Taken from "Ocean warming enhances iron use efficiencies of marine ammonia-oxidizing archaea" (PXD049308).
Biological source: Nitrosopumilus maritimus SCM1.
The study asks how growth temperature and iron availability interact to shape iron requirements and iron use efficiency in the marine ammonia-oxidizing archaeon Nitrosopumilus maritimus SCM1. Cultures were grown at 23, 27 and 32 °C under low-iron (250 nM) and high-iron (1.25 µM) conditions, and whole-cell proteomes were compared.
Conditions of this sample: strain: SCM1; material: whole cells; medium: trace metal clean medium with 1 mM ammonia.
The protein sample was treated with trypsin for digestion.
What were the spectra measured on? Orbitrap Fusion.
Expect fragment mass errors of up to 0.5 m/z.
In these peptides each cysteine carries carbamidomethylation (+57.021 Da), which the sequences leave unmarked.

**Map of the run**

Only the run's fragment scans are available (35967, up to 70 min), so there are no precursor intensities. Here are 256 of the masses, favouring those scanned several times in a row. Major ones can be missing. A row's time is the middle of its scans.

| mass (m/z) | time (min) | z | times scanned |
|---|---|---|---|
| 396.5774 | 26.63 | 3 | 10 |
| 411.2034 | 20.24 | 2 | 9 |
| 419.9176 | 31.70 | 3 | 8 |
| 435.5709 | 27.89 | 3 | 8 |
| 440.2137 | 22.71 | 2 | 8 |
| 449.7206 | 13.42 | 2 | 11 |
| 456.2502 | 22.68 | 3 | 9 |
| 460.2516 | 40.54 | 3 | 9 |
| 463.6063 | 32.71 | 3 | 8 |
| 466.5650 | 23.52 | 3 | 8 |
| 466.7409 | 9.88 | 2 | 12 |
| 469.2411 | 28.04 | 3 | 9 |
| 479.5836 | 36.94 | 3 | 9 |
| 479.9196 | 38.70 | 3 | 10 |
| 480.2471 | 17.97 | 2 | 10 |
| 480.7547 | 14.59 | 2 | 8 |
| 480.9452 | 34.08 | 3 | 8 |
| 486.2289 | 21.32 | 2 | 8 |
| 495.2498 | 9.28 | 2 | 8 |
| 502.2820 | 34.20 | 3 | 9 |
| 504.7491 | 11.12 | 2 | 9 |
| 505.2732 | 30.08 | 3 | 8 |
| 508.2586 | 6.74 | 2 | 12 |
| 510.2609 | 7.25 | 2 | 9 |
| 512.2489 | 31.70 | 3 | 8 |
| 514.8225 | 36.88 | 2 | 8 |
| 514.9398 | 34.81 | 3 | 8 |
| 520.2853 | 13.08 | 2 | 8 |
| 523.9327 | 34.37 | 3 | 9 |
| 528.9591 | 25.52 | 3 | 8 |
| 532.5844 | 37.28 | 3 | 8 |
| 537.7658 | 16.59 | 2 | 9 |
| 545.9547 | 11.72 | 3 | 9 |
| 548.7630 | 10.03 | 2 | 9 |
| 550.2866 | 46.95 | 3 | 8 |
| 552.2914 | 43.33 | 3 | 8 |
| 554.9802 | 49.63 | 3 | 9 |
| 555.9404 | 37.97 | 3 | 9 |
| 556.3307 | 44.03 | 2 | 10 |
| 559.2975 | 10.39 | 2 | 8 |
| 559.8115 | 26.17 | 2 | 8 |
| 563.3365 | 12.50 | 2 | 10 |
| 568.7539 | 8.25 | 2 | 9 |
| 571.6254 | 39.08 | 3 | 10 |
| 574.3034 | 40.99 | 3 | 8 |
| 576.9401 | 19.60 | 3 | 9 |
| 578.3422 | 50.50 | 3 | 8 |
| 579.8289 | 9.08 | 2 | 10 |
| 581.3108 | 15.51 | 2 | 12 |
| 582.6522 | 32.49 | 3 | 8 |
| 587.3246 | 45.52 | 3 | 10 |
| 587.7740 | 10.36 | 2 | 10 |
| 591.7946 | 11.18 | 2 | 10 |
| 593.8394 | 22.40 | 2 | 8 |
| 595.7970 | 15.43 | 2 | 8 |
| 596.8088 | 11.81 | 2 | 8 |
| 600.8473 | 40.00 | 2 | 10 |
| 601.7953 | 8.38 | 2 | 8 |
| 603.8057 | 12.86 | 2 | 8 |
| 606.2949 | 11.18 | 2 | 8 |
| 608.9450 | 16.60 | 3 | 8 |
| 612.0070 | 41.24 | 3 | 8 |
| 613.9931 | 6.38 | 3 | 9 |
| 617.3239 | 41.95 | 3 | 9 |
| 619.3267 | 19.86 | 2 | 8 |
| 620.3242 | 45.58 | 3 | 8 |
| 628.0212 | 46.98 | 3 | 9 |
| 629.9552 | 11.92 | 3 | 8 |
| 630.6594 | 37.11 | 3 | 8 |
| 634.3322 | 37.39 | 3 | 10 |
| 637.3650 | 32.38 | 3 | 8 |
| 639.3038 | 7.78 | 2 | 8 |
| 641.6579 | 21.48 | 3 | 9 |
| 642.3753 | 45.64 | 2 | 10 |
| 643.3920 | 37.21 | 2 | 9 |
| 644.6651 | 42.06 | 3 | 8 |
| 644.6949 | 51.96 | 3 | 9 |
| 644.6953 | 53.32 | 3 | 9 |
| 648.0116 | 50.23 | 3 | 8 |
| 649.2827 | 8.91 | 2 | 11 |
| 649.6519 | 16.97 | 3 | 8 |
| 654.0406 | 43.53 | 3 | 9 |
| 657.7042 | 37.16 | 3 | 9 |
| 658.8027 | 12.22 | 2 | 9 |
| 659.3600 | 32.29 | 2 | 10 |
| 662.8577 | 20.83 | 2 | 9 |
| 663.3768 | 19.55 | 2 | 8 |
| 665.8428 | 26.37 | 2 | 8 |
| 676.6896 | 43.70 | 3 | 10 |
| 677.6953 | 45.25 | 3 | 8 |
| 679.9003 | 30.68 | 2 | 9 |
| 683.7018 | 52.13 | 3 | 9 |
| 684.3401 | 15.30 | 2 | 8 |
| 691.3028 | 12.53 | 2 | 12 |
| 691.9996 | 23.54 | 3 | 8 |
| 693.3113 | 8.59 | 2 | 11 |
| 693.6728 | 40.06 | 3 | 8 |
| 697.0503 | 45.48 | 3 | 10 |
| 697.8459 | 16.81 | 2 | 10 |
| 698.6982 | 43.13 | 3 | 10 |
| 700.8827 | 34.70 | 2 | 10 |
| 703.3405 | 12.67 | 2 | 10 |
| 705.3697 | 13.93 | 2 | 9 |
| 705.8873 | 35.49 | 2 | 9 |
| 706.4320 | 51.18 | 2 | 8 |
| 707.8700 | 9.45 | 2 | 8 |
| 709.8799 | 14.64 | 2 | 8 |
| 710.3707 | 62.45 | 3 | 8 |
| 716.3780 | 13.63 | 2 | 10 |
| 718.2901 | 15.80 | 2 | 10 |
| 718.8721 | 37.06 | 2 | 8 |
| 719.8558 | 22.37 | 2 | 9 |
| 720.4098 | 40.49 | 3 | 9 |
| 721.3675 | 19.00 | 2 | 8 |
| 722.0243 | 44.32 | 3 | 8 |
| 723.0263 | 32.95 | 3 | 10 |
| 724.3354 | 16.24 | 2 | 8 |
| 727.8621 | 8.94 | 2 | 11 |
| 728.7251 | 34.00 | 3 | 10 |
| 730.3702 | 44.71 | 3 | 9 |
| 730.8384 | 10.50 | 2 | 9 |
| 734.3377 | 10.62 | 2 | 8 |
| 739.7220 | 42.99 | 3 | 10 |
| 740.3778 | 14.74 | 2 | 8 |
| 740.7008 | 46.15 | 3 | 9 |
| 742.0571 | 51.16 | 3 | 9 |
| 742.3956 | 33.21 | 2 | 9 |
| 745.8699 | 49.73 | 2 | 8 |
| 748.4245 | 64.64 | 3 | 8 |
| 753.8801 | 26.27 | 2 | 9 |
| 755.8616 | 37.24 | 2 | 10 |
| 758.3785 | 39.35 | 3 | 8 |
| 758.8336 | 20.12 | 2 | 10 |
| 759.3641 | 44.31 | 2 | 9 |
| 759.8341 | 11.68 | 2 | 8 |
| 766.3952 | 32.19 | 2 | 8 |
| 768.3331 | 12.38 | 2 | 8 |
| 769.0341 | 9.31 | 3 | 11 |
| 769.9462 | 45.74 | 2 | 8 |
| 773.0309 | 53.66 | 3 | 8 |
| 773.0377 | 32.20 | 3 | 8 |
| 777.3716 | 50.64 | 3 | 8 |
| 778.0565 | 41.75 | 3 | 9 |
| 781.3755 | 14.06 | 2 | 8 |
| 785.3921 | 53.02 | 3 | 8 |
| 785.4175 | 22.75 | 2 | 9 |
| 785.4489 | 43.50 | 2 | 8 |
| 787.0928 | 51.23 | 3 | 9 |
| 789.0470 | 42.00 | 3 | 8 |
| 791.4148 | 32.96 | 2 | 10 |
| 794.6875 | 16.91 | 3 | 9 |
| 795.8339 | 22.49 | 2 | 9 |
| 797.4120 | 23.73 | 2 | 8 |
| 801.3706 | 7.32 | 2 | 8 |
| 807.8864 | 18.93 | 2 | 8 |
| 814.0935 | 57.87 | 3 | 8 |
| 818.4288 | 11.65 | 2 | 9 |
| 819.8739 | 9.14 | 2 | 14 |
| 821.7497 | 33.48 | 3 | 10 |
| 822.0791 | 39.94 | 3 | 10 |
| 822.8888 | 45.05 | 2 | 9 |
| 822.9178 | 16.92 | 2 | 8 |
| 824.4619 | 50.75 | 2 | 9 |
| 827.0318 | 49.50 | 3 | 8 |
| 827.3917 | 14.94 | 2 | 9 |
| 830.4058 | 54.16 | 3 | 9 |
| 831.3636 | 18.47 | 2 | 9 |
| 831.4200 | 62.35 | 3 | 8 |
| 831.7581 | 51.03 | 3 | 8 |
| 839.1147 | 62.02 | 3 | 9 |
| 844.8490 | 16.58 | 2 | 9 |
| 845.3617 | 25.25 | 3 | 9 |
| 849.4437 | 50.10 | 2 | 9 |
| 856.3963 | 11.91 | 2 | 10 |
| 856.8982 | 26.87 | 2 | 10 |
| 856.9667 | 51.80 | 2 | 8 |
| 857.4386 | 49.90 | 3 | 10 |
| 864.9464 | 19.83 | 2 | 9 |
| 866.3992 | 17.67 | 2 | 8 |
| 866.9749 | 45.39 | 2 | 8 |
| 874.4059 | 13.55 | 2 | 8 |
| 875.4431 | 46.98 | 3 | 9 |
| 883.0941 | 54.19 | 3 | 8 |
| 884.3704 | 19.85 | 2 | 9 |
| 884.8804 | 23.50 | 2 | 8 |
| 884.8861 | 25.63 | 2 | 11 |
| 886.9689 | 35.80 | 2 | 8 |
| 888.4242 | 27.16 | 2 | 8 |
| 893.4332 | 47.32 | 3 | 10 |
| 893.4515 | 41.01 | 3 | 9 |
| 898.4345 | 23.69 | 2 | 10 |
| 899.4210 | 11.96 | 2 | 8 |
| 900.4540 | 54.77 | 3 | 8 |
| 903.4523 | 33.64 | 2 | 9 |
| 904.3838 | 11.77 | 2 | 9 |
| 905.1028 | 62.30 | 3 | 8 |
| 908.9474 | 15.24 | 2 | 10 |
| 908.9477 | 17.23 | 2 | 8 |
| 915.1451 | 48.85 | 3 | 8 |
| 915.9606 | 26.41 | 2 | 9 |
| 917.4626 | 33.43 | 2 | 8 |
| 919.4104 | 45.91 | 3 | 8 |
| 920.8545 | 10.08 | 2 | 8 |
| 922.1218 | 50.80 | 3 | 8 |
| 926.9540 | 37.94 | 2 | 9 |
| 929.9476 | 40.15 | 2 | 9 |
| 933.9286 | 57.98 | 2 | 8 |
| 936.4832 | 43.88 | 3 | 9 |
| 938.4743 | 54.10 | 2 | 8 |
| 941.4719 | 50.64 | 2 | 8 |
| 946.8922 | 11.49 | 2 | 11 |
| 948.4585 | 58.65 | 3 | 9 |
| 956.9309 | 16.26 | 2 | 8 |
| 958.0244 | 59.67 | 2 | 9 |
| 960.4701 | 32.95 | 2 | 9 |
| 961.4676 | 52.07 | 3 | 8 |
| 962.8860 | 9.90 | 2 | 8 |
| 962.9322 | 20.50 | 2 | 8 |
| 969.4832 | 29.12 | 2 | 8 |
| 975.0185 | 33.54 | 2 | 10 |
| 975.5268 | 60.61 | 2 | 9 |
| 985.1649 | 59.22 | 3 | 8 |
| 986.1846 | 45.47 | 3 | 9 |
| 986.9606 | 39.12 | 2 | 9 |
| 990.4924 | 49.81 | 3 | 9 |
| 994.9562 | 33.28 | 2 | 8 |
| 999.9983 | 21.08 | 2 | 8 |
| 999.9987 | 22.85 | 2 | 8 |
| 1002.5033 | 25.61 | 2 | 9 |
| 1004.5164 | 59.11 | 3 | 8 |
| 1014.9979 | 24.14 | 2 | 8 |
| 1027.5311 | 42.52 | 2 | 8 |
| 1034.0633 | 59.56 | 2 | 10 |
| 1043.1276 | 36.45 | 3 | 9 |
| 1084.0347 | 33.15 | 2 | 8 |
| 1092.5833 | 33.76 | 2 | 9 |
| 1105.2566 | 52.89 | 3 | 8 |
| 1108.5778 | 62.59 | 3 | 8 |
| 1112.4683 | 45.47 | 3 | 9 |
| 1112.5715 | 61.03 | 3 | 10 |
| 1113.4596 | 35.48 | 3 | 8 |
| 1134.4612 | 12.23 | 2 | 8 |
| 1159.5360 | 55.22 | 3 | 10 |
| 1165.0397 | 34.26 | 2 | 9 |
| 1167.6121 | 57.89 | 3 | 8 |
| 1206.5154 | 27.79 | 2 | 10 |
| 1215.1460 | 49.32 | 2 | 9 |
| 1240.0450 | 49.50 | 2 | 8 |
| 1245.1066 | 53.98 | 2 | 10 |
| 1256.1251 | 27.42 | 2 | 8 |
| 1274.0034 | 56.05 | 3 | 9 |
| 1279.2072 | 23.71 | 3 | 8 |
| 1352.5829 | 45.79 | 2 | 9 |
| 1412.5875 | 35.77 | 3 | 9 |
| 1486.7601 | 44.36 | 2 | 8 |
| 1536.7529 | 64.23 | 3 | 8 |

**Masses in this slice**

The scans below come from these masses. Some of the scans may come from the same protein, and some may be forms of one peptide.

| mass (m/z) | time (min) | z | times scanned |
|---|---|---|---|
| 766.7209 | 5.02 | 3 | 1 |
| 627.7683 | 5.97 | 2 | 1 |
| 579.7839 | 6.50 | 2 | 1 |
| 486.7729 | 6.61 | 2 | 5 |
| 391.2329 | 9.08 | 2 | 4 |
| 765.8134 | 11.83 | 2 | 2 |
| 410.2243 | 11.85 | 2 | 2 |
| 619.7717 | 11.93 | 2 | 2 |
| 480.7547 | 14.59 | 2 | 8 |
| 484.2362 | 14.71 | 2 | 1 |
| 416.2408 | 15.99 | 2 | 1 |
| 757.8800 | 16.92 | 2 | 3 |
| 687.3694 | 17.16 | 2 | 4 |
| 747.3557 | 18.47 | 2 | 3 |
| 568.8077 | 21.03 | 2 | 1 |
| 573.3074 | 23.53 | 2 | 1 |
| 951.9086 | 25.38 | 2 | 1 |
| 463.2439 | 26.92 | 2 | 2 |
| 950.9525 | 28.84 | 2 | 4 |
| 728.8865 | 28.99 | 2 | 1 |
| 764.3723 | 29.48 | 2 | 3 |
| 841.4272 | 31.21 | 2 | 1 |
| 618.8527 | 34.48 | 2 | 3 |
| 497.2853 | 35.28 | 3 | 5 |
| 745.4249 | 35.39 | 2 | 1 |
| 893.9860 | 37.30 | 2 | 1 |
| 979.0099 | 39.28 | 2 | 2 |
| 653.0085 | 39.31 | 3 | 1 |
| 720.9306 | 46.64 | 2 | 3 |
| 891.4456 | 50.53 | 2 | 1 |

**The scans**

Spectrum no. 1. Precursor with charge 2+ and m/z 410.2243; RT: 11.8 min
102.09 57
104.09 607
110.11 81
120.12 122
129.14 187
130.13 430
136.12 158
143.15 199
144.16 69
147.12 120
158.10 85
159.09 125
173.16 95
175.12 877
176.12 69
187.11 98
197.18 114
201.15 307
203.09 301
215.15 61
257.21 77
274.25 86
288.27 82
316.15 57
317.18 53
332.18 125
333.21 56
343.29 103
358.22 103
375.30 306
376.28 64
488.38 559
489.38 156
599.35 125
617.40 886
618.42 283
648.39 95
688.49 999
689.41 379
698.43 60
Marked peaks:
- y2, 274.25
- y3, 375.30
- y4, 488.38
- y5, 617.40
- y6, 688.49
- b2, 203.09
- b3, 332.18
- y1-NH3, 158.10
- y2-NH3, 257.21
- y3-NH3, 358.22
- y5-H2O, 599.35
- y1 or a2, 175.12
- y3 M+1, 376.28
- y4 M+1, 489.38
- y5 M+1, 618.42
- y6 M+1, 689.41
Peptide candidates:
- MAEITVR - 99%
From: Glyoxylate reductase (Nmar_0412, A9A5A9)

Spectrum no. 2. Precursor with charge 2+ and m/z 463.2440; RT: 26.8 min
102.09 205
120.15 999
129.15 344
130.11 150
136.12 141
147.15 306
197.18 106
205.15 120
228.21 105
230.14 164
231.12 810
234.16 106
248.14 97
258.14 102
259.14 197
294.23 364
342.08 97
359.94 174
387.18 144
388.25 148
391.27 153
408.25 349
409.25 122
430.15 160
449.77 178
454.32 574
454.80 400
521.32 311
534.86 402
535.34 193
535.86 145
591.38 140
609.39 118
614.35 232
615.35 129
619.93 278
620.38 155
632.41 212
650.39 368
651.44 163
Marked peaks:
- y1, 147.15
- y2, 294.23
- y3, 408.25
- y4, 521.32
- y5, 650.39
- y1-H2O, 129.15
- y3-NH3, 391.27
- b2-H2O, 258.14
- b2-NH3, 259.14
- b3-H2O, 387.18
- b3-NH3, 388.25
- b5-H2O, 614.35
- a2, 248.14
- b5 or y5-H2O, 632.41
- parent-H2O²⁺, 454.32
- immonium F, 120.15
- y3 M+1, 409.25
- y5 M+1, 651.44
Peptide candidates:
- QFEINFK - 99%
From: histidine kinase (Nmar_1046, A9A3L0)

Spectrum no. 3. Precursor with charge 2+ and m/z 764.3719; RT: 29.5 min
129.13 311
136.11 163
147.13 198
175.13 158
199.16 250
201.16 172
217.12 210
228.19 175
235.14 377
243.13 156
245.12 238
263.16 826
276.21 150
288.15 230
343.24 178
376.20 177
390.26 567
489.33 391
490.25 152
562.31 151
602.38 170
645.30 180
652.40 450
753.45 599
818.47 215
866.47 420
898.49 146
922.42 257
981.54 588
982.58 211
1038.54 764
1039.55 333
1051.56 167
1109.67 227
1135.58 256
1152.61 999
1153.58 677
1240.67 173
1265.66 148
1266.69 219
Marked peaks:
- y1, 147.13
- y2, 276.21
- y3, 390.26
- y4, 489.33
- y5, 652.40
- y6, 753.45
- y7, 866.47
- y8, 981.54
- y9, 1038.54
- y10, 1152.61
- y11, 1265.66
- b2, 263.16
- b3, 376.20
- b4, 490.25
- y1-H2O, 129.13
- y10-NH3, 1135.58
- b2-H2O, 245.12
- b6-NH3, 645.30
- a2, 235.14
- immonium Y, 136.11
- y8 M+1, 982.58
- y10 M+1, 1153.58
Peptide candidates:
- FDINGDLTYVNEK - 99%
From: histidine kinase (Nmar_1046, A9A3L0)

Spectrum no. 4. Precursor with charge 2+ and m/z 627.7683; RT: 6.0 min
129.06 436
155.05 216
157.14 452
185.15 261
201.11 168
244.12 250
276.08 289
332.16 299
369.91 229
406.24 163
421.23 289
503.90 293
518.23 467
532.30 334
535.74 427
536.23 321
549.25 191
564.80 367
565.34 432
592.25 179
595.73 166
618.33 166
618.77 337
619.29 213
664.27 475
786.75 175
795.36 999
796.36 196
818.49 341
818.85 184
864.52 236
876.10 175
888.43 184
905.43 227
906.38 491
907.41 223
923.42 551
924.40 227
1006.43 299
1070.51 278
Marked peaks:
- y3, 421.23
- y4, 549.25
- y5, 664.27
- y6, 795.36
- y7, 923.42
- y8, 1070.51
- y8²⁺, 535.74
- y9²⁺, 592.25
- b2, 185.15
- b3, 332.16
- y1-H2O, 129.06
- y7-H2O, 905.43
- y7-NH3, 906.38
- a2, 157.14
- parent-H2O²⁺, 618.77
- y6 M+1, 796.36
- y7-NH3 M+1, 907.41
- y7 M+1, 924.40
Peptide candidates:
- ALM[+15.9949]QMDQNCK - 99%
From: Uncharacterized protein (Nmar_1061, A9A4H9)

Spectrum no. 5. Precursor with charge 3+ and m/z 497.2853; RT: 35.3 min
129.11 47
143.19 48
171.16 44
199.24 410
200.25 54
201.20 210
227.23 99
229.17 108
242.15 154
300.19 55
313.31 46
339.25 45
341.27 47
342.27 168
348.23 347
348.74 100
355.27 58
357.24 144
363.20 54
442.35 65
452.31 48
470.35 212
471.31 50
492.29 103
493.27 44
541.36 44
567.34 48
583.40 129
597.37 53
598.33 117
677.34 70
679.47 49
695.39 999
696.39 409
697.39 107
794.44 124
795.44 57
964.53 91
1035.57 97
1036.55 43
Marked peaks:
- y4, 470.35
- y5, 541.36
- y6, 598.33
- y7, 695.39
- y7²⁺, 348.23
- y8, 794.44
- y10, 964.53
- y11, 1035.57
- b2, 227.23
- b3, 342.27
- b6, 583.40
- y1-H2O, 129.11
- y4-H2O, 452.31
- y7-H2O, 677.34
- a2, 199.24
- y4 M+1, 471.31
- y7 M+1, 696.39
- y11 M+1, 1036.55
Peptide candidates:
- LIDIAGLVPGAHEGK - 98%
From: GTP-binding protein HSR1-related (Nmar_1534, A9A4X6)

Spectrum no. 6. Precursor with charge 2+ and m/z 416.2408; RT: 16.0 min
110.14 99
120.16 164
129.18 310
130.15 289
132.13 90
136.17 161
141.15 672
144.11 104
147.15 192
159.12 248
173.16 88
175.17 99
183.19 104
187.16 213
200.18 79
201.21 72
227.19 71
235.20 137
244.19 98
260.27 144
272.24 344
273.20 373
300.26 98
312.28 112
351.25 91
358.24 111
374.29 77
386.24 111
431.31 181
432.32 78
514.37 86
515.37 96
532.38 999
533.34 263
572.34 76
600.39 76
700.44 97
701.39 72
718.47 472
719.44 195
Marked peaks:
- y1, 147.15
- y2, 260.27
- y3, 374.29
- y4, 431.31
- y5, 532.38
- y6, 718.47
- b2, 300.26
- b5, 572.34
- y1-H2O, 129.18
- y5-H2O, 514.37
- y5-NH3, 515.37
- y6-H2O, 700.44
- a2, 272.24
- immonium W, 159.12
- y5 M+1, 533.34
- y6 M+1, 719.44
Peptide candidates:
- IWTGNLK - 99%
From: histidine kinase (Nmar_1046, A9A3L0)

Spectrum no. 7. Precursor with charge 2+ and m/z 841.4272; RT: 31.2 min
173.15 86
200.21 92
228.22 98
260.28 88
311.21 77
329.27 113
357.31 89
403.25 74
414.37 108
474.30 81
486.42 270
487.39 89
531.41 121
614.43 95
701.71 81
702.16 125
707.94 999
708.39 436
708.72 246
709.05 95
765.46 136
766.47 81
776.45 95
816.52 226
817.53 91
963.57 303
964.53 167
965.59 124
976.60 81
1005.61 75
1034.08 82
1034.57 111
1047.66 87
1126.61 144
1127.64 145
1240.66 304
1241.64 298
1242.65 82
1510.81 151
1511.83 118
Marked peaks:
- y2, 260.28
- y4, 486.42
- y5, 614.43
- y7, 816.52
- y8, 963.57
- y9, 1126.61
- y10, 1240.66
- y13, 1511.83
- b4, 329.27
- b4-H2O, 311.21
- a5, 414.37
- y4 M+1, 487.39
- y7 M+1, 817.53
- y8 M+1, 964.53
- y10 M+1, 1241.64
Peptide candidates:
- LGTGINYFSDQPELK - 99%
From: histidine kinase (Nmar_1046, A9A3L0)

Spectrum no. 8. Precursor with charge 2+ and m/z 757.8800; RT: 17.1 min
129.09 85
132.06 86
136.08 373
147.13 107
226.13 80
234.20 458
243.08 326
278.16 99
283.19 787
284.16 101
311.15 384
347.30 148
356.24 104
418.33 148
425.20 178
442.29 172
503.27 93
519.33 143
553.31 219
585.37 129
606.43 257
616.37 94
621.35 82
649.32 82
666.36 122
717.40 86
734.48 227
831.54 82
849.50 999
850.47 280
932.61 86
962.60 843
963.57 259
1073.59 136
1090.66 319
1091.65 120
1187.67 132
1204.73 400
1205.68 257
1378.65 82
Marked peaks:
- y1, 147.13
- y2, 234.20
- y3, 347.30
- y4, 418.33
- y5, 519.33
- y6, 606.43
- y7, 734.48
- y8, 849.50
- y9, 962.60
- y10, 1090.66
- y11, 1204.73
- b2, 311.15
- b3, 425.20
- b4, 553.31
- b5, 666.36
- y1-H2O, 129.09
- y7-NH3, 717.40
- y8-H2O, 831.54
- y10-NH3, 1073.59
- y11-NH3, 1187.67
- b5-NH3, 649.32
- a2, 283.19
- immonium Y, 136.08
- y8 M+1, 850.47
- y9 M+1, 963.57
- y10 M+1, 1091.65
- y11 M+1, 1205.68
Peptide candidates:
- FYNQIDQSTAISK - 99%
From: histidine kinase (Nmar_1046, A9A3L0)

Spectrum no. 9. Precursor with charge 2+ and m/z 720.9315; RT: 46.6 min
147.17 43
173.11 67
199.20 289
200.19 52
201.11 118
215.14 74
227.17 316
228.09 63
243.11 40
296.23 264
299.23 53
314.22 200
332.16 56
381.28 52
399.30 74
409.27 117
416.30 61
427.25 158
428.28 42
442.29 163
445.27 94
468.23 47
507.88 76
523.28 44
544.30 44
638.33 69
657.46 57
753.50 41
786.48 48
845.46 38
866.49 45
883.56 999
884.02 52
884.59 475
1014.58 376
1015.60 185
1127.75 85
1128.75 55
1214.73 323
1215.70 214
Marked peaks:
- y1, 147.17
- y4, 416.30
- y5, 544.30
- y6, 657.46
- y7, 786.48
- y8, 883.56
- y8²⁺, 442.29
- y9, 1014.58
- y9²⁺, 507.88
- y10, 1127.75
- y11, 1214.73
- b2, 227.17
- b3, 314.22
- b4, 427.25
- y8-NH3, 866.49
- b3-H2O, 296.23
- b4-H2O, 409.27
- b6-NH3, 638.33
- a2, 199.20
- b4 M+1, 428.28
- y9 M+1, 1015.60
- y10 M+1, 1128.75
- y11 M+1, 1215.70
Peptide candidates:
- LLSIMPEIQGIVK - 99%
From: histidine kinase (Nmar_1046, A9A3L0)

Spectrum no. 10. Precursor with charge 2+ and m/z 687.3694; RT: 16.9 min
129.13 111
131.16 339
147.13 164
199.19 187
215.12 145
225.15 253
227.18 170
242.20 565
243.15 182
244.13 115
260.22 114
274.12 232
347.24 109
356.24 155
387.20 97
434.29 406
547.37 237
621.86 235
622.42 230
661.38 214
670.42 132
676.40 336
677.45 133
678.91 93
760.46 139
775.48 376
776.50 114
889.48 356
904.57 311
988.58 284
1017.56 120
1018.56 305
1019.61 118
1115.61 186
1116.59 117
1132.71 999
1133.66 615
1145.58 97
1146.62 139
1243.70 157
Marked peaks:
- y1, 147.13
- y2, 260.22
- y3, 347.24
- y4, 434.29
- y5, 547.37
- y6, 676.40
- y7, 775.48
- y8, 904.57
- y9, 1018.56
- y10, 1132.71
- b2, 242.20
- b3, 356.24
- y1-H2O, 129.13
- y10-NH3, 1115.61
- y11-NH3, 1243.70
- y11-H2O²⁺, 621.86
- b2-NH3, 225.15
- a6, 670.42
- y6 M+1, 677.45
- y7 M+1, 776.50
- y9 M+1, 1019.61
- y10-NH3 M+1, 1116.59
- y10 M+1, 1133.66
Peptide candidates:
- LQNNEVEISSIK - 99%
From: histidine kinase (Nmar_1046, A9A3L0)

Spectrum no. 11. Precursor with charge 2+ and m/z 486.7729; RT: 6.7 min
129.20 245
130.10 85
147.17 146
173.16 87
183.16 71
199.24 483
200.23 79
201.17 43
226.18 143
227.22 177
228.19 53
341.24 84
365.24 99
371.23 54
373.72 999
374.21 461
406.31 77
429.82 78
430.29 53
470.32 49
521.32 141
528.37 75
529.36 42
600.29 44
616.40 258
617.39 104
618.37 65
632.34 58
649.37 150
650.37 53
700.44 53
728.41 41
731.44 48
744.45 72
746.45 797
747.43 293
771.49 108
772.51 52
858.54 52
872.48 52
Marked peaks:
- y1, 147.17
- y4, 406.31
- y5, 521.32
- y6, 649.37
- y7, 746.45
- y7²⁺, 373.72
- y8²⁺, 430.29
- b2, 227.22
- y1-H2O, 129.20
- y6-NH3, 632.34
- y7-H2O, 728.41
- a2, 199.24
- y6 M+1, 650.37
- y7 M+1, 747.43
Peptide candidates:
- LLPQDSTAK - 99%
From: GTP-binding protein HSR1-related (Nmar_1534, A9A4X6)

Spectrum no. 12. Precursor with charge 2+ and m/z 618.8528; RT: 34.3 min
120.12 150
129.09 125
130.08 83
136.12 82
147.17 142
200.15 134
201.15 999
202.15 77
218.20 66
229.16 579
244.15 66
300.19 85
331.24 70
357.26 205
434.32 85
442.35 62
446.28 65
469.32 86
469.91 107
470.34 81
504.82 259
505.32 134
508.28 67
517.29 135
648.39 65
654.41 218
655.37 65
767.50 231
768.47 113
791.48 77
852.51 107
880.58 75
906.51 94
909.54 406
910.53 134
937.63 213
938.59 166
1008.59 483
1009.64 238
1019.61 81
Marked peaks:
- y1, 147.17
- y2, 218.20
- y3, 331.24
- y4, 446.28
- y5, 517.29
- y6, 654.41
- y7, 767.50
- y8, 880.58
- y9, 937.63
- y9²⁺, 469.32
- y10, 1008.59
- y10²⁺, 504.82
- b2, 229.16
- b3, 300.19
- b4, 357.26
- b5, 470.34
- b8, 791.48
- b9, 906.51
- b10, 1019.61
- y1-H2O, 129.09
- y2-H2O, 200.15
- a2, 201.15
- a5, 442.35
- y6 M+1, 655.37
- y7 M+1, 768.47
- y10 M+1, 1009.64
Peptide candidates:
- DLAGLIHADIAK - 99%
From: GTP-binding protein HSR1-related (Nmar_1534, A9A4X6)

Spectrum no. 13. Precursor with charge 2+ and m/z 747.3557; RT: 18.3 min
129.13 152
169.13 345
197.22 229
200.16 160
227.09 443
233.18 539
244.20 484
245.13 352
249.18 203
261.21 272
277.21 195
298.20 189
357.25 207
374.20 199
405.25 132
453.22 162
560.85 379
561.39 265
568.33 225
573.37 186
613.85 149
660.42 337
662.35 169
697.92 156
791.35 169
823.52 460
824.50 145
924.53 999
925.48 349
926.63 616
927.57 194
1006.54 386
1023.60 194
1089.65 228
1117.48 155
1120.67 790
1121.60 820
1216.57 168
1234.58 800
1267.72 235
Marked peaks:
- y2, 244.20
- y3, 357.25
- y5, 573.37
- y6, 660.42
- y7, 823.52
- y8, 924.53
- y9, 1023.60
- y10, 1120.67
- y10²⁺, 560.85
- b3, 374.20
- y1-H2O, 129.13
- y9-NH3, 1006.54
- b2-H2O, 227.09
- b4-H2O, 453.22
- y7 M+1, 824.50
- y8 M+1, 925.48
Peptide candidates:
- EDEPVTYSSELPK - 99%
From: Uncharacterized protein (Nmar_1061, A9A4H9)

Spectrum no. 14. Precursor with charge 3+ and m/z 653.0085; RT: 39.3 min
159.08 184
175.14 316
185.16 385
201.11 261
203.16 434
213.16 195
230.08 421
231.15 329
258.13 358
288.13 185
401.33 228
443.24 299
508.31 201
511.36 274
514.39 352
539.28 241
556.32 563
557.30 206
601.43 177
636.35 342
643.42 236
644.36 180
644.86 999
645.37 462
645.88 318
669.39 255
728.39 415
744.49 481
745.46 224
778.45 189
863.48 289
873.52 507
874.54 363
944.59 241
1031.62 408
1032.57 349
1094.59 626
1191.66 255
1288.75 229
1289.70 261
Marked peaks:
- y1, 175.14
- y2, 288.13
- y3, 401.33
- y3²⁺, 201.11
- y4, 514.39
- y5, 643.42
- y6, 744.49
- y7, 873.52
- y8, 944.59
- y9, 1031.62
- y10, 1191.66
- y11, 1288.75
- y11²⁺, 644.86
- b5, 556.32
- b6, 669.39
- b5-NH3, 539.28
- b5 M+1, 557.30
- y6 M+1, 745.46
- y7 M+1, 874.54
Peptide candidates:
- INDNVIPCSAETELLLR - 99%
From: GTP-binding protein HSR1-related (Nmar_1534, A9A4X6)

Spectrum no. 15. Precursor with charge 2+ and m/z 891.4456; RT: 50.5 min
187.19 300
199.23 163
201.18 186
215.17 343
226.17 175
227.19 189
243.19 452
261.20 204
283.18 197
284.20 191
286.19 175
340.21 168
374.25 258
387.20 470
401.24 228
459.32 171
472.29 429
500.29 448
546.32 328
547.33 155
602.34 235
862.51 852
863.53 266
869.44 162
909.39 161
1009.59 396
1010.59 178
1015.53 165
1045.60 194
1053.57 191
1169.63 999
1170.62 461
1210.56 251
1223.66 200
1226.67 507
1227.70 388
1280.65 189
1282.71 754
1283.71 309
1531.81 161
Marked peaks:
- y2, 261.20
- y3, 374.25
- y5, 602.34
- y7, 862.51
- y8, 1009.59
- y9, 1169.63
- y10, 1282.71
- b2, 215.17
- b4, 387.20
- b5, 500.29
- y2-H2O, 243.19
- a2, 187.19
- a5, 472.29
- y7 M+1, 863.53
- y8 M+1, 1010.59
- y9 M+1, 1170.62
- y10 M+1, 1283.71
Peptide candidates:
- DVDGLICFPYDIINK - 99%
From: Glyoxylate reductase (Nmar_0412, A9A5A9)

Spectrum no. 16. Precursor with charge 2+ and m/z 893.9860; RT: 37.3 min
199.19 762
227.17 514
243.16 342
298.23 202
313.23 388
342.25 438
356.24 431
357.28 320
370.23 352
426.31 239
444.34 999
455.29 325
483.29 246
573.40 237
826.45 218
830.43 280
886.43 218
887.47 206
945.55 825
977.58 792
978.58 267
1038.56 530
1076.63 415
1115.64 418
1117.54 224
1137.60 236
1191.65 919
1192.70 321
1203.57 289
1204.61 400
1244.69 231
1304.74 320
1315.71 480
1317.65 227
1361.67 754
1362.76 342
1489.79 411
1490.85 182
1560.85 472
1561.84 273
Marked peaks:
- y4, 444.34
- y5, 573.40
- y7, 830.43
- y8, 977.58
- y9, 1076.63
- y10, 1191.65
- y11, 1304.74
- y12, 1361.67
- y14, 1489.79
- y15, 1560.85
- b2, 227.17
- b3, 298.23
- b5, 426.31
- b6, 483.29
- a2, 199.19
- y8 M+1, 978.58
- y10 M+1, 1192.70
- y12 M+1, 1362.76
- y14 M+1, 1490.85
- y15 M+1, 1561.84
Peptide candidates:
- IIAGAGLDVFEQEPISK - 99%
From: Glyoxylate reductase (Nmar_0412, A9A5A9)

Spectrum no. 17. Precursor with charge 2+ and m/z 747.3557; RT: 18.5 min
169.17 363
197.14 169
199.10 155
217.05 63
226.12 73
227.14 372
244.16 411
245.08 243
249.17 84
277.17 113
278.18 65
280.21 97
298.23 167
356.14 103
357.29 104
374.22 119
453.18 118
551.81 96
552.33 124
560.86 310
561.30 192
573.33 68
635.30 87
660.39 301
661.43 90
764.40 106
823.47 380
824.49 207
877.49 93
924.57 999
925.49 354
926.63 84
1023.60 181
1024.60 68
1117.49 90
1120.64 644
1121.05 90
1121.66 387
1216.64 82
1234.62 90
The same precursor as scan 13 and at about the same time. Shared peaks include that scan's y3, y5, y6, y7, y8, y9, y10 and y10²⁺.
Marked peaks:
- y2, 244.16
- y3, 357.29
- y5, 573.33
- y6, 660.39
- y7, 823.47
- y8, 924.57
- y9, 1023.60
- y10, 1120.64
- y10²⁺, 560.86
- b2, 245.08
- b3, 374.22
- y2-H2O, 226.12
- y10-H2O²⁺, 551.81
- b2-H2O, 227.14
- b3-H2O, 356.14
- b4-H2O, 453.18
- b5-H2O, 552.33
- a2, 217.05
- y6 M+1, 661.43
- y7 M+1, 824.49
- y8 M+1, 925.49
- y9 M+1, 1024.60
Peptide candidates:
- EDEPVTYSSELPK - 99%
From: Uncharacterized protein (Nmar_1061, A9A4H9)

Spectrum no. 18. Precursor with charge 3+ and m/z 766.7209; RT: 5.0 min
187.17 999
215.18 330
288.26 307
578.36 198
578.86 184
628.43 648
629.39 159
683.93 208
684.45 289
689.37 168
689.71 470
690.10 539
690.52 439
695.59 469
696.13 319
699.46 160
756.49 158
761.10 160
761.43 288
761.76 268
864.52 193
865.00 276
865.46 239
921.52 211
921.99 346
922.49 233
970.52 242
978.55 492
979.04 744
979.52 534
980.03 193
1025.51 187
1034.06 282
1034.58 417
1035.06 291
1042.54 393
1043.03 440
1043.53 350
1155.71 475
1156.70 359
Marked peaks:
- y2, 288.26
- y5, 628.43
- y6, 756.49
- y10, 1155.71
- y10²⁺, 578.36
- y12²⁺, 699.46
- y15²⁺, 864.52
- y16²⁺, 921.52
- y17²⁺, 978.55
- y18²⁺, 1042.54
- y18³⁺, 695.59
- b2, 215.18
- a2, 187.17
- parent-H2O³⁺, 761.10
- y5 M+1, 629.39
- y10 M+1, 1156.70
Peptide candidates:
- TLQNNSNENKPNSTKPNEIR - 90%
From: DUF2127 domain-containing protein (Nmar_1016, A9A3I0)

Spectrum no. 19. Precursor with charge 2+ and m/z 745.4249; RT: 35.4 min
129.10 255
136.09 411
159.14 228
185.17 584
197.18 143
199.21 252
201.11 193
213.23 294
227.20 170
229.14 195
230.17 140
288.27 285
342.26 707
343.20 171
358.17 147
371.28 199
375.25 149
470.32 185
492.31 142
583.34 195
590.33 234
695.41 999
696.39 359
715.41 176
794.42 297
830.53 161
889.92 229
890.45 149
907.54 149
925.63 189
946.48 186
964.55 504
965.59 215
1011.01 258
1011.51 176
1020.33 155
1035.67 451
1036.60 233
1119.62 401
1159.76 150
The same neutral mass as scan 5, at another charge and at about the same time. Shared peaks include that scan's b2, b3, b6, y4, y7, y8, y10 and y11.
Marked peaks:
- y4, 470.32
- y7, 695.41
- y8, 794.42
- y9, 907.54
- y10, 964.55
- y11, 1035.67
- b2, 227.20
- b3, 342.26
- b6, 583.34
- y1-H2O, 129.10
- y9-NH3, 890.45
- y10-H2O, 946.48
- a2, 199.21
- y10 M+1, 965.59
- y11 M+1, 1036.60
Peptide candidates:
- LIDIAGLVPGAHEGK - 99%
From: GTP-binding protein HSR1-related (Nmar_1534, A9A4X6)

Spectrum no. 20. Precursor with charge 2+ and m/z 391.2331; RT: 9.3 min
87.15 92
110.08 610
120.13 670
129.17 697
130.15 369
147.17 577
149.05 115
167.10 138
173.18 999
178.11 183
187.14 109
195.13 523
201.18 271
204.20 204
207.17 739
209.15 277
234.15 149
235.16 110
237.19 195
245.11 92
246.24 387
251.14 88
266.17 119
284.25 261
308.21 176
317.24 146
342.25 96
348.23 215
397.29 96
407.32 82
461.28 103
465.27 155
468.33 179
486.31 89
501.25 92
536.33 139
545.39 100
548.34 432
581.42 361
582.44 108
Marked peaks:
- y1, 147.17
- y2, 204.20
- y3, 317.24
- y5, 545.39
- b2, 237.19
- b4, 465.27
- y1-H2O, 129.17
- y2-NH3, 187.14
- a2, 209.15
Peptide candidates:
- HVLDLGK - 75%
From: Chorismate dehydratase (mqnA, A9A207), if the peptide is right

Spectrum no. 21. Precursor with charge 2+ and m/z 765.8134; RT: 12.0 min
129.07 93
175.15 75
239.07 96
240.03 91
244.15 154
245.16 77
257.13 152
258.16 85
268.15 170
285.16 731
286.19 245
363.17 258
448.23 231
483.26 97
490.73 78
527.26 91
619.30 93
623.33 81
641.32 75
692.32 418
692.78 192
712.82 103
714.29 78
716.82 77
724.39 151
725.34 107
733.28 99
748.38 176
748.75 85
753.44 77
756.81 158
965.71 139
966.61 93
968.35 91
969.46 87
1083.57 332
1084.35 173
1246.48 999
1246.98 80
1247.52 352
Marked peaks:
- y1, 175.15
- y5, 724.39
- y7, 968.35
- y8, 1083.57
- y9, 1246.48
- b2, 285.16
- b3, 448.23
- b5, 692.32
- b2-NH3, 268.15
- a2, 257.13
- parent-H2O²⁺, 756.81
Peptide candidates:
- FHYDEDEQEYR - 99%
From: histidine kinase (Nmar_1046, A9A3L0)

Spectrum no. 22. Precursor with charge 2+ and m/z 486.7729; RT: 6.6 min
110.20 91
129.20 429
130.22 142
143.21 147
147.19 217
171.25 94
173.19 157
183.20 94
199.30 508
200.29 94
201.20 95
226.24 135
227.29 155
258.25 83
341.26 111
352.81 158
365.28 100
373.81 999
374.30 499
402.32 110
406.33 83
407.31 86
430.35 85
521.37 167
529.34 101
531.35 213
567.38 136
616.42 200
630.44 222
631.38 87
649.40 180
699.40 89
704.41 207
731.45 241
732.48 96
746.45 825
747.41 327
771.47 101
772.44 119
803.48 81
Same precursor as scan 11 and at about the same time. Recurring here: that scan's b2, y1, y4, y5, y6, y7, y7²⁺ and y8²⁺.
Marked peaks:
- y1, 147.19
- y4, 406.33
- y5, 521.37
- y6, 649.40
- y7, 746.45
- y7²⁺, 373.81
- y8²⁺, 430.35
- b2, 227.29
- b5, 567.38
- y1-H2O, 129.20
- y2-NH3, 201.20
- a2, 199.30
- y7 M+1, 747.41
Peptide candidates:
- LLPQDSTAK - 99%
From: GTP-binding protein HSR1-related (Nmar_1534, A9A4X6)

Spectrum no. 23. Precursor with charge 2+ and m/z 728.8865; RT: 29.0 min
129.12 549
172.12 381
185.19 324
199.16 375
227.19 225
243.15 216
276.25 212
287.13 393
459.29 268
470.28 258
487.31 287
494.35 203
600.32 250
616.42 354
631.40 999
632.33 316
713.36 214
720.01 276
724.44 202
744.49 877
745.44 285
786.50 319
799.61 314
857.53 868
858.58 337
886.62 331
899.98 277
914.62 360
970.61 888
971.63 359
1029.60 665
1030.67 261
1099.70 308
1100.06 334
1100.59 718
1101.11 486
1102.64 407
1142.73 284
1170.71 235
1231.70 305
Marked peaks:
- y4, 459.29
- y6, 631.40
- y7, 744.49
- y8, 857.53
- y9, 970.61
- y10, 1099.70
- y11, 1170.71
- b2, 172.12
- b3, 287.13
- b5, 487.31
- b6, 600.32
- b7, 713.36
- y1-H2O, 129.12
- y2-NH3, 243.15
- b5-NH3, 470.28
- parent-H2O²⁺, 720.01
- y6 M+1, 632.33
- y7 M+1, 745.44
- y8 M+1, 858.58
- y9 M+1, 971.63
Peptide candidates:
- NGDAELLIGDQALK - 99%
From: Chorismate dehydratase (mqnA, A9A207)

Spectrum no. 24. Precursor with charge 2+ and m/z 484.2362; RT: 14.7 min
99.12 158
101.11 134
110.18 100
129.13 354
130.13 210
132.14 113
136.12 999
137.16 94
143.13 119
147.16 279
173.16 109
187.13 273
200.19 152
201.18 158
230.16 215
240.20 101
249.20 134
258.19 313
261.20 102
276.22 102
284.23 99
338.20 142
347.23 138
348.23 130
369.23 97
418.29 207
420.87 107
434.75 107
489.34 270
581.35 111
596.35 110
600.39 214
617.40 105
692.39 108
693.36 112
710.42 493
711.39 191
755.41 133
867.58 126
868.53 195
Marked peaks:
- y1, 147.16
- y2, 261.20
- y5, 596.35
- y6, 710.42
- b2, 258.19
- y1-H2O, 129.13
- y6-H2O, 692.39
- y6-NH3, 693.36
- b2-H2O, 240.20
- a2, 230.16
- y6 M+1, 711.39
Peptide candidates:
- AWNTFSNK - 99%
From: Chorismate dehydratase (mqnA, A9A207)

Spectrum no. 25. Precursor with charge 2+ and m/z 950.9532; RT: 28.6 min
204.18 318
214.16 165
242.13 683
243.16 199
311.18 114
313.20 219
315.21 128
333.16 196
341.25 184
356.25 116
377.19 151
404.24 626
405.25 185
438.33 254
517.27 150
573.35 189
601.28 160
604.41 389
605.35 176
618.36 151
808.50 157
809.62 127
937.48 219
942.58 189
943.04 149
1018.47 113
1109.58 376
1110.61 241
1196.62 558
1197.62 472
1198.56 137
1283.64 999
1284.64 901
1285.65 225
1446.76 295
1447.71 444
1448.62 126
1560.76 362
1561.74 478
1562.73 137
Marked peaks:
- y2, 204.18
- y3, 333.16
- y4, 404.24
- y5, 517.27
- y6, 604.41
- y8, 808.50
- y9, 937.48
- y11, 1109.58
- y12, 1196.62
- y13, 1283.64
- y14, 1446.76
- y15, 1560.76
- b3, 242.13
- b4, 341.25
- b6, 618.36
- y3-H2O, 315.21
- b5-NH3, 438.33
- b6-NH3, 601.28
- a3, 214.16
- a4, 313.20
- y4 M+1, 405.25
- y6 M+1, 605.35
- y11 M+1, 1110.61
- y12 M+1, 1197.62
- y13 M+1, 1284.64
Peptide candidates:
- AGIVNYSSGDEGFSIAEGK - 99%
From: GTP-binding protein HSR1-related (Nmar_1534, A9A4X6)

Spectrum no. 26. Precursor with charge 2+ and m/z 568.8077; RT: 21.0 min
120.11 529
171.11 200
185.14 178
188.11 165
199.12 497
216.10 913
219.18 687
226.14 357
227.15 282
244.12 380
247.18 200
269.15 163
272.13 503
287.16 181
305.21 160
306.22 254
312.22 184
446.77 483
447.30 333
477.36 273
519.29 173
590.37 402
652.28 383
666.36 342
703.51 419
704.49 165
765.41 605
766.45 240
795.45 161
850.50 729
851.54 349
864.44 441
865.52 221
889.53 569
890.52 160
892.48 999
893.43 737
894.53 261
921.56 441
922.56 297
Marked peaks:
- y4, 477.36
- y5, 590.37
- y6, 703.51
- y7, 850.50
- y8, 921.56
- b2, 216.10
- b3, 287.16
- b2-NH3, 199.12
- b3-H2O, 269.15
- a2, 188.11
- a5, 519.29
- immonium F, 120.11
- y6 M+1, 704.49
- y7 M+1, 851.54
- y8 M+1, 922.56
Peptide candidates:
- NTAFLINTSR - 99%
From: Glyoxylate reductase (Nmar_0412, A9A5A9)

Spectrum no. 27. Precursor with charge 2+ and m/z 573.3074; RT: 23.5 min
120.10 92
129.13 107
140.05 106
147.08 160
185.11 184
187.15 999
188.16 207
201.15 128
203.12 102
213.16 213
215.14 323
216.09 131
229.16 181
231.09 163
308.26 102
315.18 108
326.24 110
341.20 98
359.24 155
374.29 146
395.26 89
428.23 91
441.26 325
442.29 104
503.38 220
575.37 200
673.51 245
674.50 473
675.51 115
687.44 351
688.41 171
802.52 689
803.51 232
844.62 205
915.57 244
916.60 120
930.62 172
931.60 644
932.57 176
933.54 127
Marked peaks:
- y1, 147.08
- y3, 374.29
- y4, 503.38
- y6, 687.44
- y7, 802.52
- y8, 915.57
- b2, 231.09
- y1-H2O, 129.13
- b2-H2O, 213.16
- b3-H2O, 326.24
- b4-H2O, 441.26
- a2, 203.12
- b4-H2O M+1, 442.29
- y6 M+1, 688.41
- y7 M+1, 803.51
- y8 M+1, 916.60
Peptide candidates:
- ETIDLAENLK - 99%
From: Glyoxylate reductase (Nmar_0412, A9A5A9)

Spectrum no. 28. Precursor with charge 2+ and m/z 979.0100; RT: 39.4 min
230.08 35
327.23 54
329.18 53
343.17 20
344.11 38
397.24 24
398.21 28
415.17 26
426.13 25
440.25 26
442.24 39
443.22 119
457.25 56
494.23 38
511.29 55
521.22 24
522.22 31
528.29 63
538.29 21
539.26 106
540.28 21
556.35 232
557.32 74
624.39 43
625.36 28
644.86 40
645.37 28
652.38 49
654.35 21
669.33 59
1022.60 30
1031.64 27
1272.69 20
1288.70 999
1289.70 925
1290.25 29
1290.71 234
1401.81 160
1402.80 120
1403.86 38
Same neutral mass as scan 14, in a different charge state and at about the same time. The peaks in common include that scan's b5, b6, y9, y11 and y11²⁺.
Marked peaks:
- y9, 1031.64
- y11, 1288.70
- y11²⁺, 644.86
- y12, 1401.81
- b3, 343.17
- b4, 457.25
- b5, 556.35
- b6, 669.33
- b4-NH3, 440.25
- b5-H2O, 538.29
- b5-NH3, 539.26
- b6-NH3, 652.38
- a5, 528.29
- b5-NH3 M+1, 540.28
- b5 M+1, 557.32
- y11 M+1, 1289.70
- y12 M+1, 1402.80
Peptide candidates:
- INDNVIPCSAETELLLR - 90%
From: GTP-binding protein HSR1-related (Nmar_1534, A9A4X6)

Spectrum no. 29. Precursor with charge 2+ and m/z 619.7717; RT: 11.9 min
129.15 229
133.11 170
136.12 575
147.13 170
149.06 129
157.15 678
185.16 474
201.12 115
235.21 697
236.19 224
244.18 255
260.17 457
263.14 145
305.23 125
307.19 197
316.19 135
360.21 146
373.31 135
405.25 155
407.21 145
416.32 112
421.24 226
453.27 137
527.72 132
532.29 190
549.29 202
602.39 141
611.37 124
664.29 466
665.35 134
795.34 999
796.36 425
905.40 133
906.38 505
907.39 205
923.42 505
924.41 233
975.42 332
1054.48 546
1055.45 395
Against scan 4, the neutral mass is about 15.99 Da lighter. Shared peaks include scan 4's b2, y3, y4, y5, y6 and y7. Moved by the same mass, divided by the ion's charge: that scan's b3 to 316.19, y8 to 1054.48, y8²⁺ to 527.72.
Marked peaks:
- y1, 147.13
- y2, 307.19
- y3, 421.24
- y4, 549.29
- y5, 664.29
- y6, 795.34
- y7, 923.42
- y8, 1054.48
- y8²⁺, 527.72
- b2, 185.16
- b3, 316.19
- y1-H2O, 129.15
- y4-NH3, 532.29
- y7-H2O, 905.40
- y7-NH3, 906.38
- y7-H2O²⁺, 453.27
- a2, 157.15
- a4, 416.32
- y5 M+1, 665.35
- y6 M+1, 796.36
- y7-NH3 M+1, 907.39
- y7 M+1, 924.41
- y8 M+1, 1055.45
Peptide candidates:
- ALMQMDQNCK - 99%
From: Uncharacterized protein (Nmar_1061, A9A4H9)

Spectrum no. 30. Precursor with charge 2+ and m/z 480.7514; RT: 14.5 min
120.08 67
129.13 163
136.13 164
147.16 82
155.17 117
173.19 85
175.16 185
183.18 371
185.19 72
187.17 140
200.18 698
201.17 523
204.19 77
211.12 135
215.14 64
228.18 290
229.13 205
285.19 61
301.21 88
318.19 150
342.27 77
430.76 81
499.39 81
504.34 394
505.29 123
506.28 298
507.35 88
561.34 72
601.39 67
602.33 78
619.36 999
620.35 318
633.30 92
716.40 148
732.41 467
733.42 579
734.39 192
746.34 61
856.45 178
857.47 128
Marked peaks:
- y1, 147.16
- y2, 204.19
- y3, 318.19
- y5, 506.28
- y6, 619.36
- y7, 733.42
- b2, 228.18
- b3, 342.27
- y1-H2O, 129.13
- y2-NH3, 187.17
- y3-NH3, 301.21
- y6-H2O, 601.39
- y6-NH3, 602.33
- y7-NH3, 716.40
- b2-NH3, 211.12
- a2, 200.18
- y5 M+1, 507.35
- y6 M+1, 620.35
- y7 M+1, 734.39
Peptide candidates:
- NLNLGMNGK - 99%
From: Glyoxylate reductase (Nmar_0412, A9A5A9)

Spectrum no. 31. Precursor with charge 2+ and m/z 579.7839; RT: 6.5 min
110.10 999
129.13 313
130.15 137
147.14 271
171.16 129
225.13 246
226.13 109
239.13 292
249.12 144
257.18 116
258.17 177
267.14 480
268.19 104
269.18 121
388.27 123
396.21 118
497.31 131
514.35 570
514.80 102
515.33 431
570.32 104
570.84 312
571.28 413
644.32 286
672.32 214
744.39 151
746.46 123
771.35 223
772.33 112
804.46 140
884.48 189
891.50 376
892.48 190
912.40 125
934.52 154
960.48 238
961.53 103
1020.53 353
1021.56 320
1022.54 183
Marked peaks:
- y1, 147.14
- y3, 388.27
- y8, 934.52
- y9, 1021.56
- b2, 225.13
- b6, 672.32
- b7, 771.35
- b8, 884.48
- y1-H2O, 129.13
- y2-H2O, 257.18
- y2-NH3, 258.17
- a6, 644.32
- parent-H2O²⁺, 570.84
- b7 M+1, 772.33
- y9 M+1, 1022.54
Peptide candidates:
- HSMSNDVLQK - 99%
From: histidine kinase (Nmar_1046, A9A3L0)

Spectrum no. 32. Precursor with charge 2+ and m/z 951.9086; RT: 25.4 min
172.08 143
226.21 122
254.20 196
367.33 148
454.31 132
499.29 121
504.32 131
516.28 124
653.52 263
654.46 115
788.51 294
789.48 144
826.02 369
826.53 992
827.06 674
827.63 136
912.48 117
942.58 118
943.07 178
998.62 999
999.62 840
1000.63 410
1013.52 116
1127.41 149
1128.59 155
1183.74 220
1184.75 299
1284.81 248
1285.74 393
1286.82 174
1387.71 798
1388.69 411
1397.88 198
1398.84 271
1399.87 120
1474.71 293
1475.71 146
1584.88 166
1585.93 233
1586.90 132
Marked peaks:
- y7, 912.48
- y8, 1013.52
- y9, 1127.41
- y11, 1387.71
- y12, 1474.71
- b2, 172.08
- b5, 516.28
- y13-H2O, 1584.88
- b5-NH3, 499.29
- parent-H2O²⁺, 943.07
- y11 M+1, 1388.69
- y12 M+1, 1475.71
Peptide candidates:
- GNEQSPYNTCMMTELK - 90%
From: Uncharacterized protein (Nmar_1061, A9A4H9)

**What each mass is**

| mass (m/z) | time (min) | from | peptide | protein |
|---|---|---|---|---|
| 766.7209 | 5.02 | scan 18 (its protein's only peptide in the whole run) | TLQNNSNENKPNSTKPNEIR | DUF2127 domain-containing protein (A9A3I0) (rests on one peptide) |
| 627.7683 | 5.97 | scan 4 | ALM[+15.9949]QMDQNCK | Uncharacterized protein (A9A4H9) |
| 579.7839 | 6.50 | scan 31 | HSMSNDVLQK | histidine kinase (A9A3L0) |
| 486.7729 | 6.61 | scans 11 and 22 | LLPQDSTAK | GTP-binding protein HSR1-related (A9A4X6) |
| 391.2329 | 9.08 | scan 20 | HVLDLGK (uncertain) | mqnA, if the peptide is right |
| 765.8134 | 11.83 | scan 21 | FHYDEDEQEYR | histidine kinase (A9A3L0) |
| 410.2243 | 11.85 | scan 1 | MAEITVR | Glyoxylate reductase (A9A5A9) |
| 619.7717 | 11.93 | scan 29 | ALMQMDQNCK | Uncharacterized protein (A9A4H9) |
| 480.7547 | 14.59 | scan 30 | NLNLGMNGK | Glyoxylate reductase (A9A5A9) |
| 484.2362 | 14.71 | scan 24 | AWNTFSNK | mqnA |
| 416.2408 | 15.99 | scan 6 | IWTGNLK | histidine kinase (A9A3L0) |
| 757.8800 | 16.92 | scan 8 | FYNQIDQSTAISK | histidine kinase (A9A3L0) |
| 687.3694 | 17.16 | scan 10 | LQNNEVEISSIK | histidine kinase (A9A3L0) |
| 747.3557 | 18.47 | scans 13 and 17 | EDEPVTYSSELPK | Uncharacterized protein (A9A4H9) |
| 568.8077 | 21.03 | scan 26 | NTAFLINTSR | Glyoxylate reductase (A9A5A9) |
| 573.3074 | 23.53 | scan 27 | ETIDLAENLK | Glyoxylate reductase (A9A5A9) |
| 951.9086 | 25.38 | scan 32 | GNEQSPYNTCMMTELK | Uncharacterized protein (A9A4H9) |
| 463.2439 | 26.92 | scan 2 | QFEINFK | histidine kinase (A9A3L0) |
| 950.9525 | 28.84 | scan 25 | AGIVNYSSGDEGFSIAEGK | GTP-binding protein HSR1-related (A9A4X6) |
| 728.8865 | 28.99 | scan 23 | NGDAELLIGDQALK | mqnA |
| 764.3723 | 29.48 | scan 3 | FDINGDLTYVNEK | histidine kinase (A9A3L0) |
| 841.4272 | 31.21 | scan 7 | LGTGINYFSDQPELK | histidine kinase (A9A3L0) |
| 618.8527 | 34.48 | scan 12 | DLAGLIHADIAK | GTP-binding protein HSR1-related (A9A4X6) |
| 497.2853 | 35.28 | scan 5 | LIDIAGLVPGAHEGK | GTP-binding protein HSR1-related (A9A4X6) |
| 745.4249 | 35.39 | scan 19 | LIDIAGLVPGAHEGK | GTP-binding protein HSR1-related (A9A4X6) |
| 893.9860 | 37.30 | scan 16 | IIAGAGLDVFEQEPISK | Glyoxylate reductase (A9A5A9) |
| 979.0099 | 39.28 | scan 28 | INDNVIPCSAETELLLR | GTP-binding protein HSR1-related (A9A4X6) |
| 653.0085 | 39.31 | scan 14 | INDNVIPCSAETELLLR | GTP-binding protein HSR1-related (A9A4X6) |
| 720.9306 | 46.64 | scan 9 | LLSIMPEIQGIVK | histidine kinase (A9A3L0) |
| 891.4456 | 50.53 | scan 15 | DVDGLICFPYDIINK | Glyoxylate reductase (A9A5A9) |

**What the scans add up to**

- Scans 1, 15, 16, 26, 27 and 30: 6 peptides of Glyoxylate reductase (Nmar_0412, A9A5A9). These scans cover residues 45-69, 230-239, 256-272 and 299-314 of its 322 residues.
- Scans 2, 3, 6, 7, 8, 9, 10, 21 and 31: 9 peptides of histidine kinase (Nmar_1046, A9A3L0). These scans cover residues 43-49, 66-78, 146-155, 159-170, 247-261, 271-281, 410-435 and 477-483 of its 530 residues.
- Scans 4, 13, 17, 29 and 32: 3 peptides of Uncharacterized protein (Nmar_1061, A9A4H9). These scans cover residues 180-192 and 241-266 of its 276 residues.
- Scans 5, 11, 12, 14, 19, 22, 25 and 28: 5 peptides of GTP-binding protein HSR1-related (Nmar_1534, A9A4X6). These scans cover residues 76-90, 240-256, 261-279 and 343-363 of its 398 residues.
- Scans 23 and 24: 2 peptides of Chorismate dehydratase (mqnA, A9A207). These scans cover residues 122-135 and 150-157 of its 253 residues. Scan 20 may belong here too.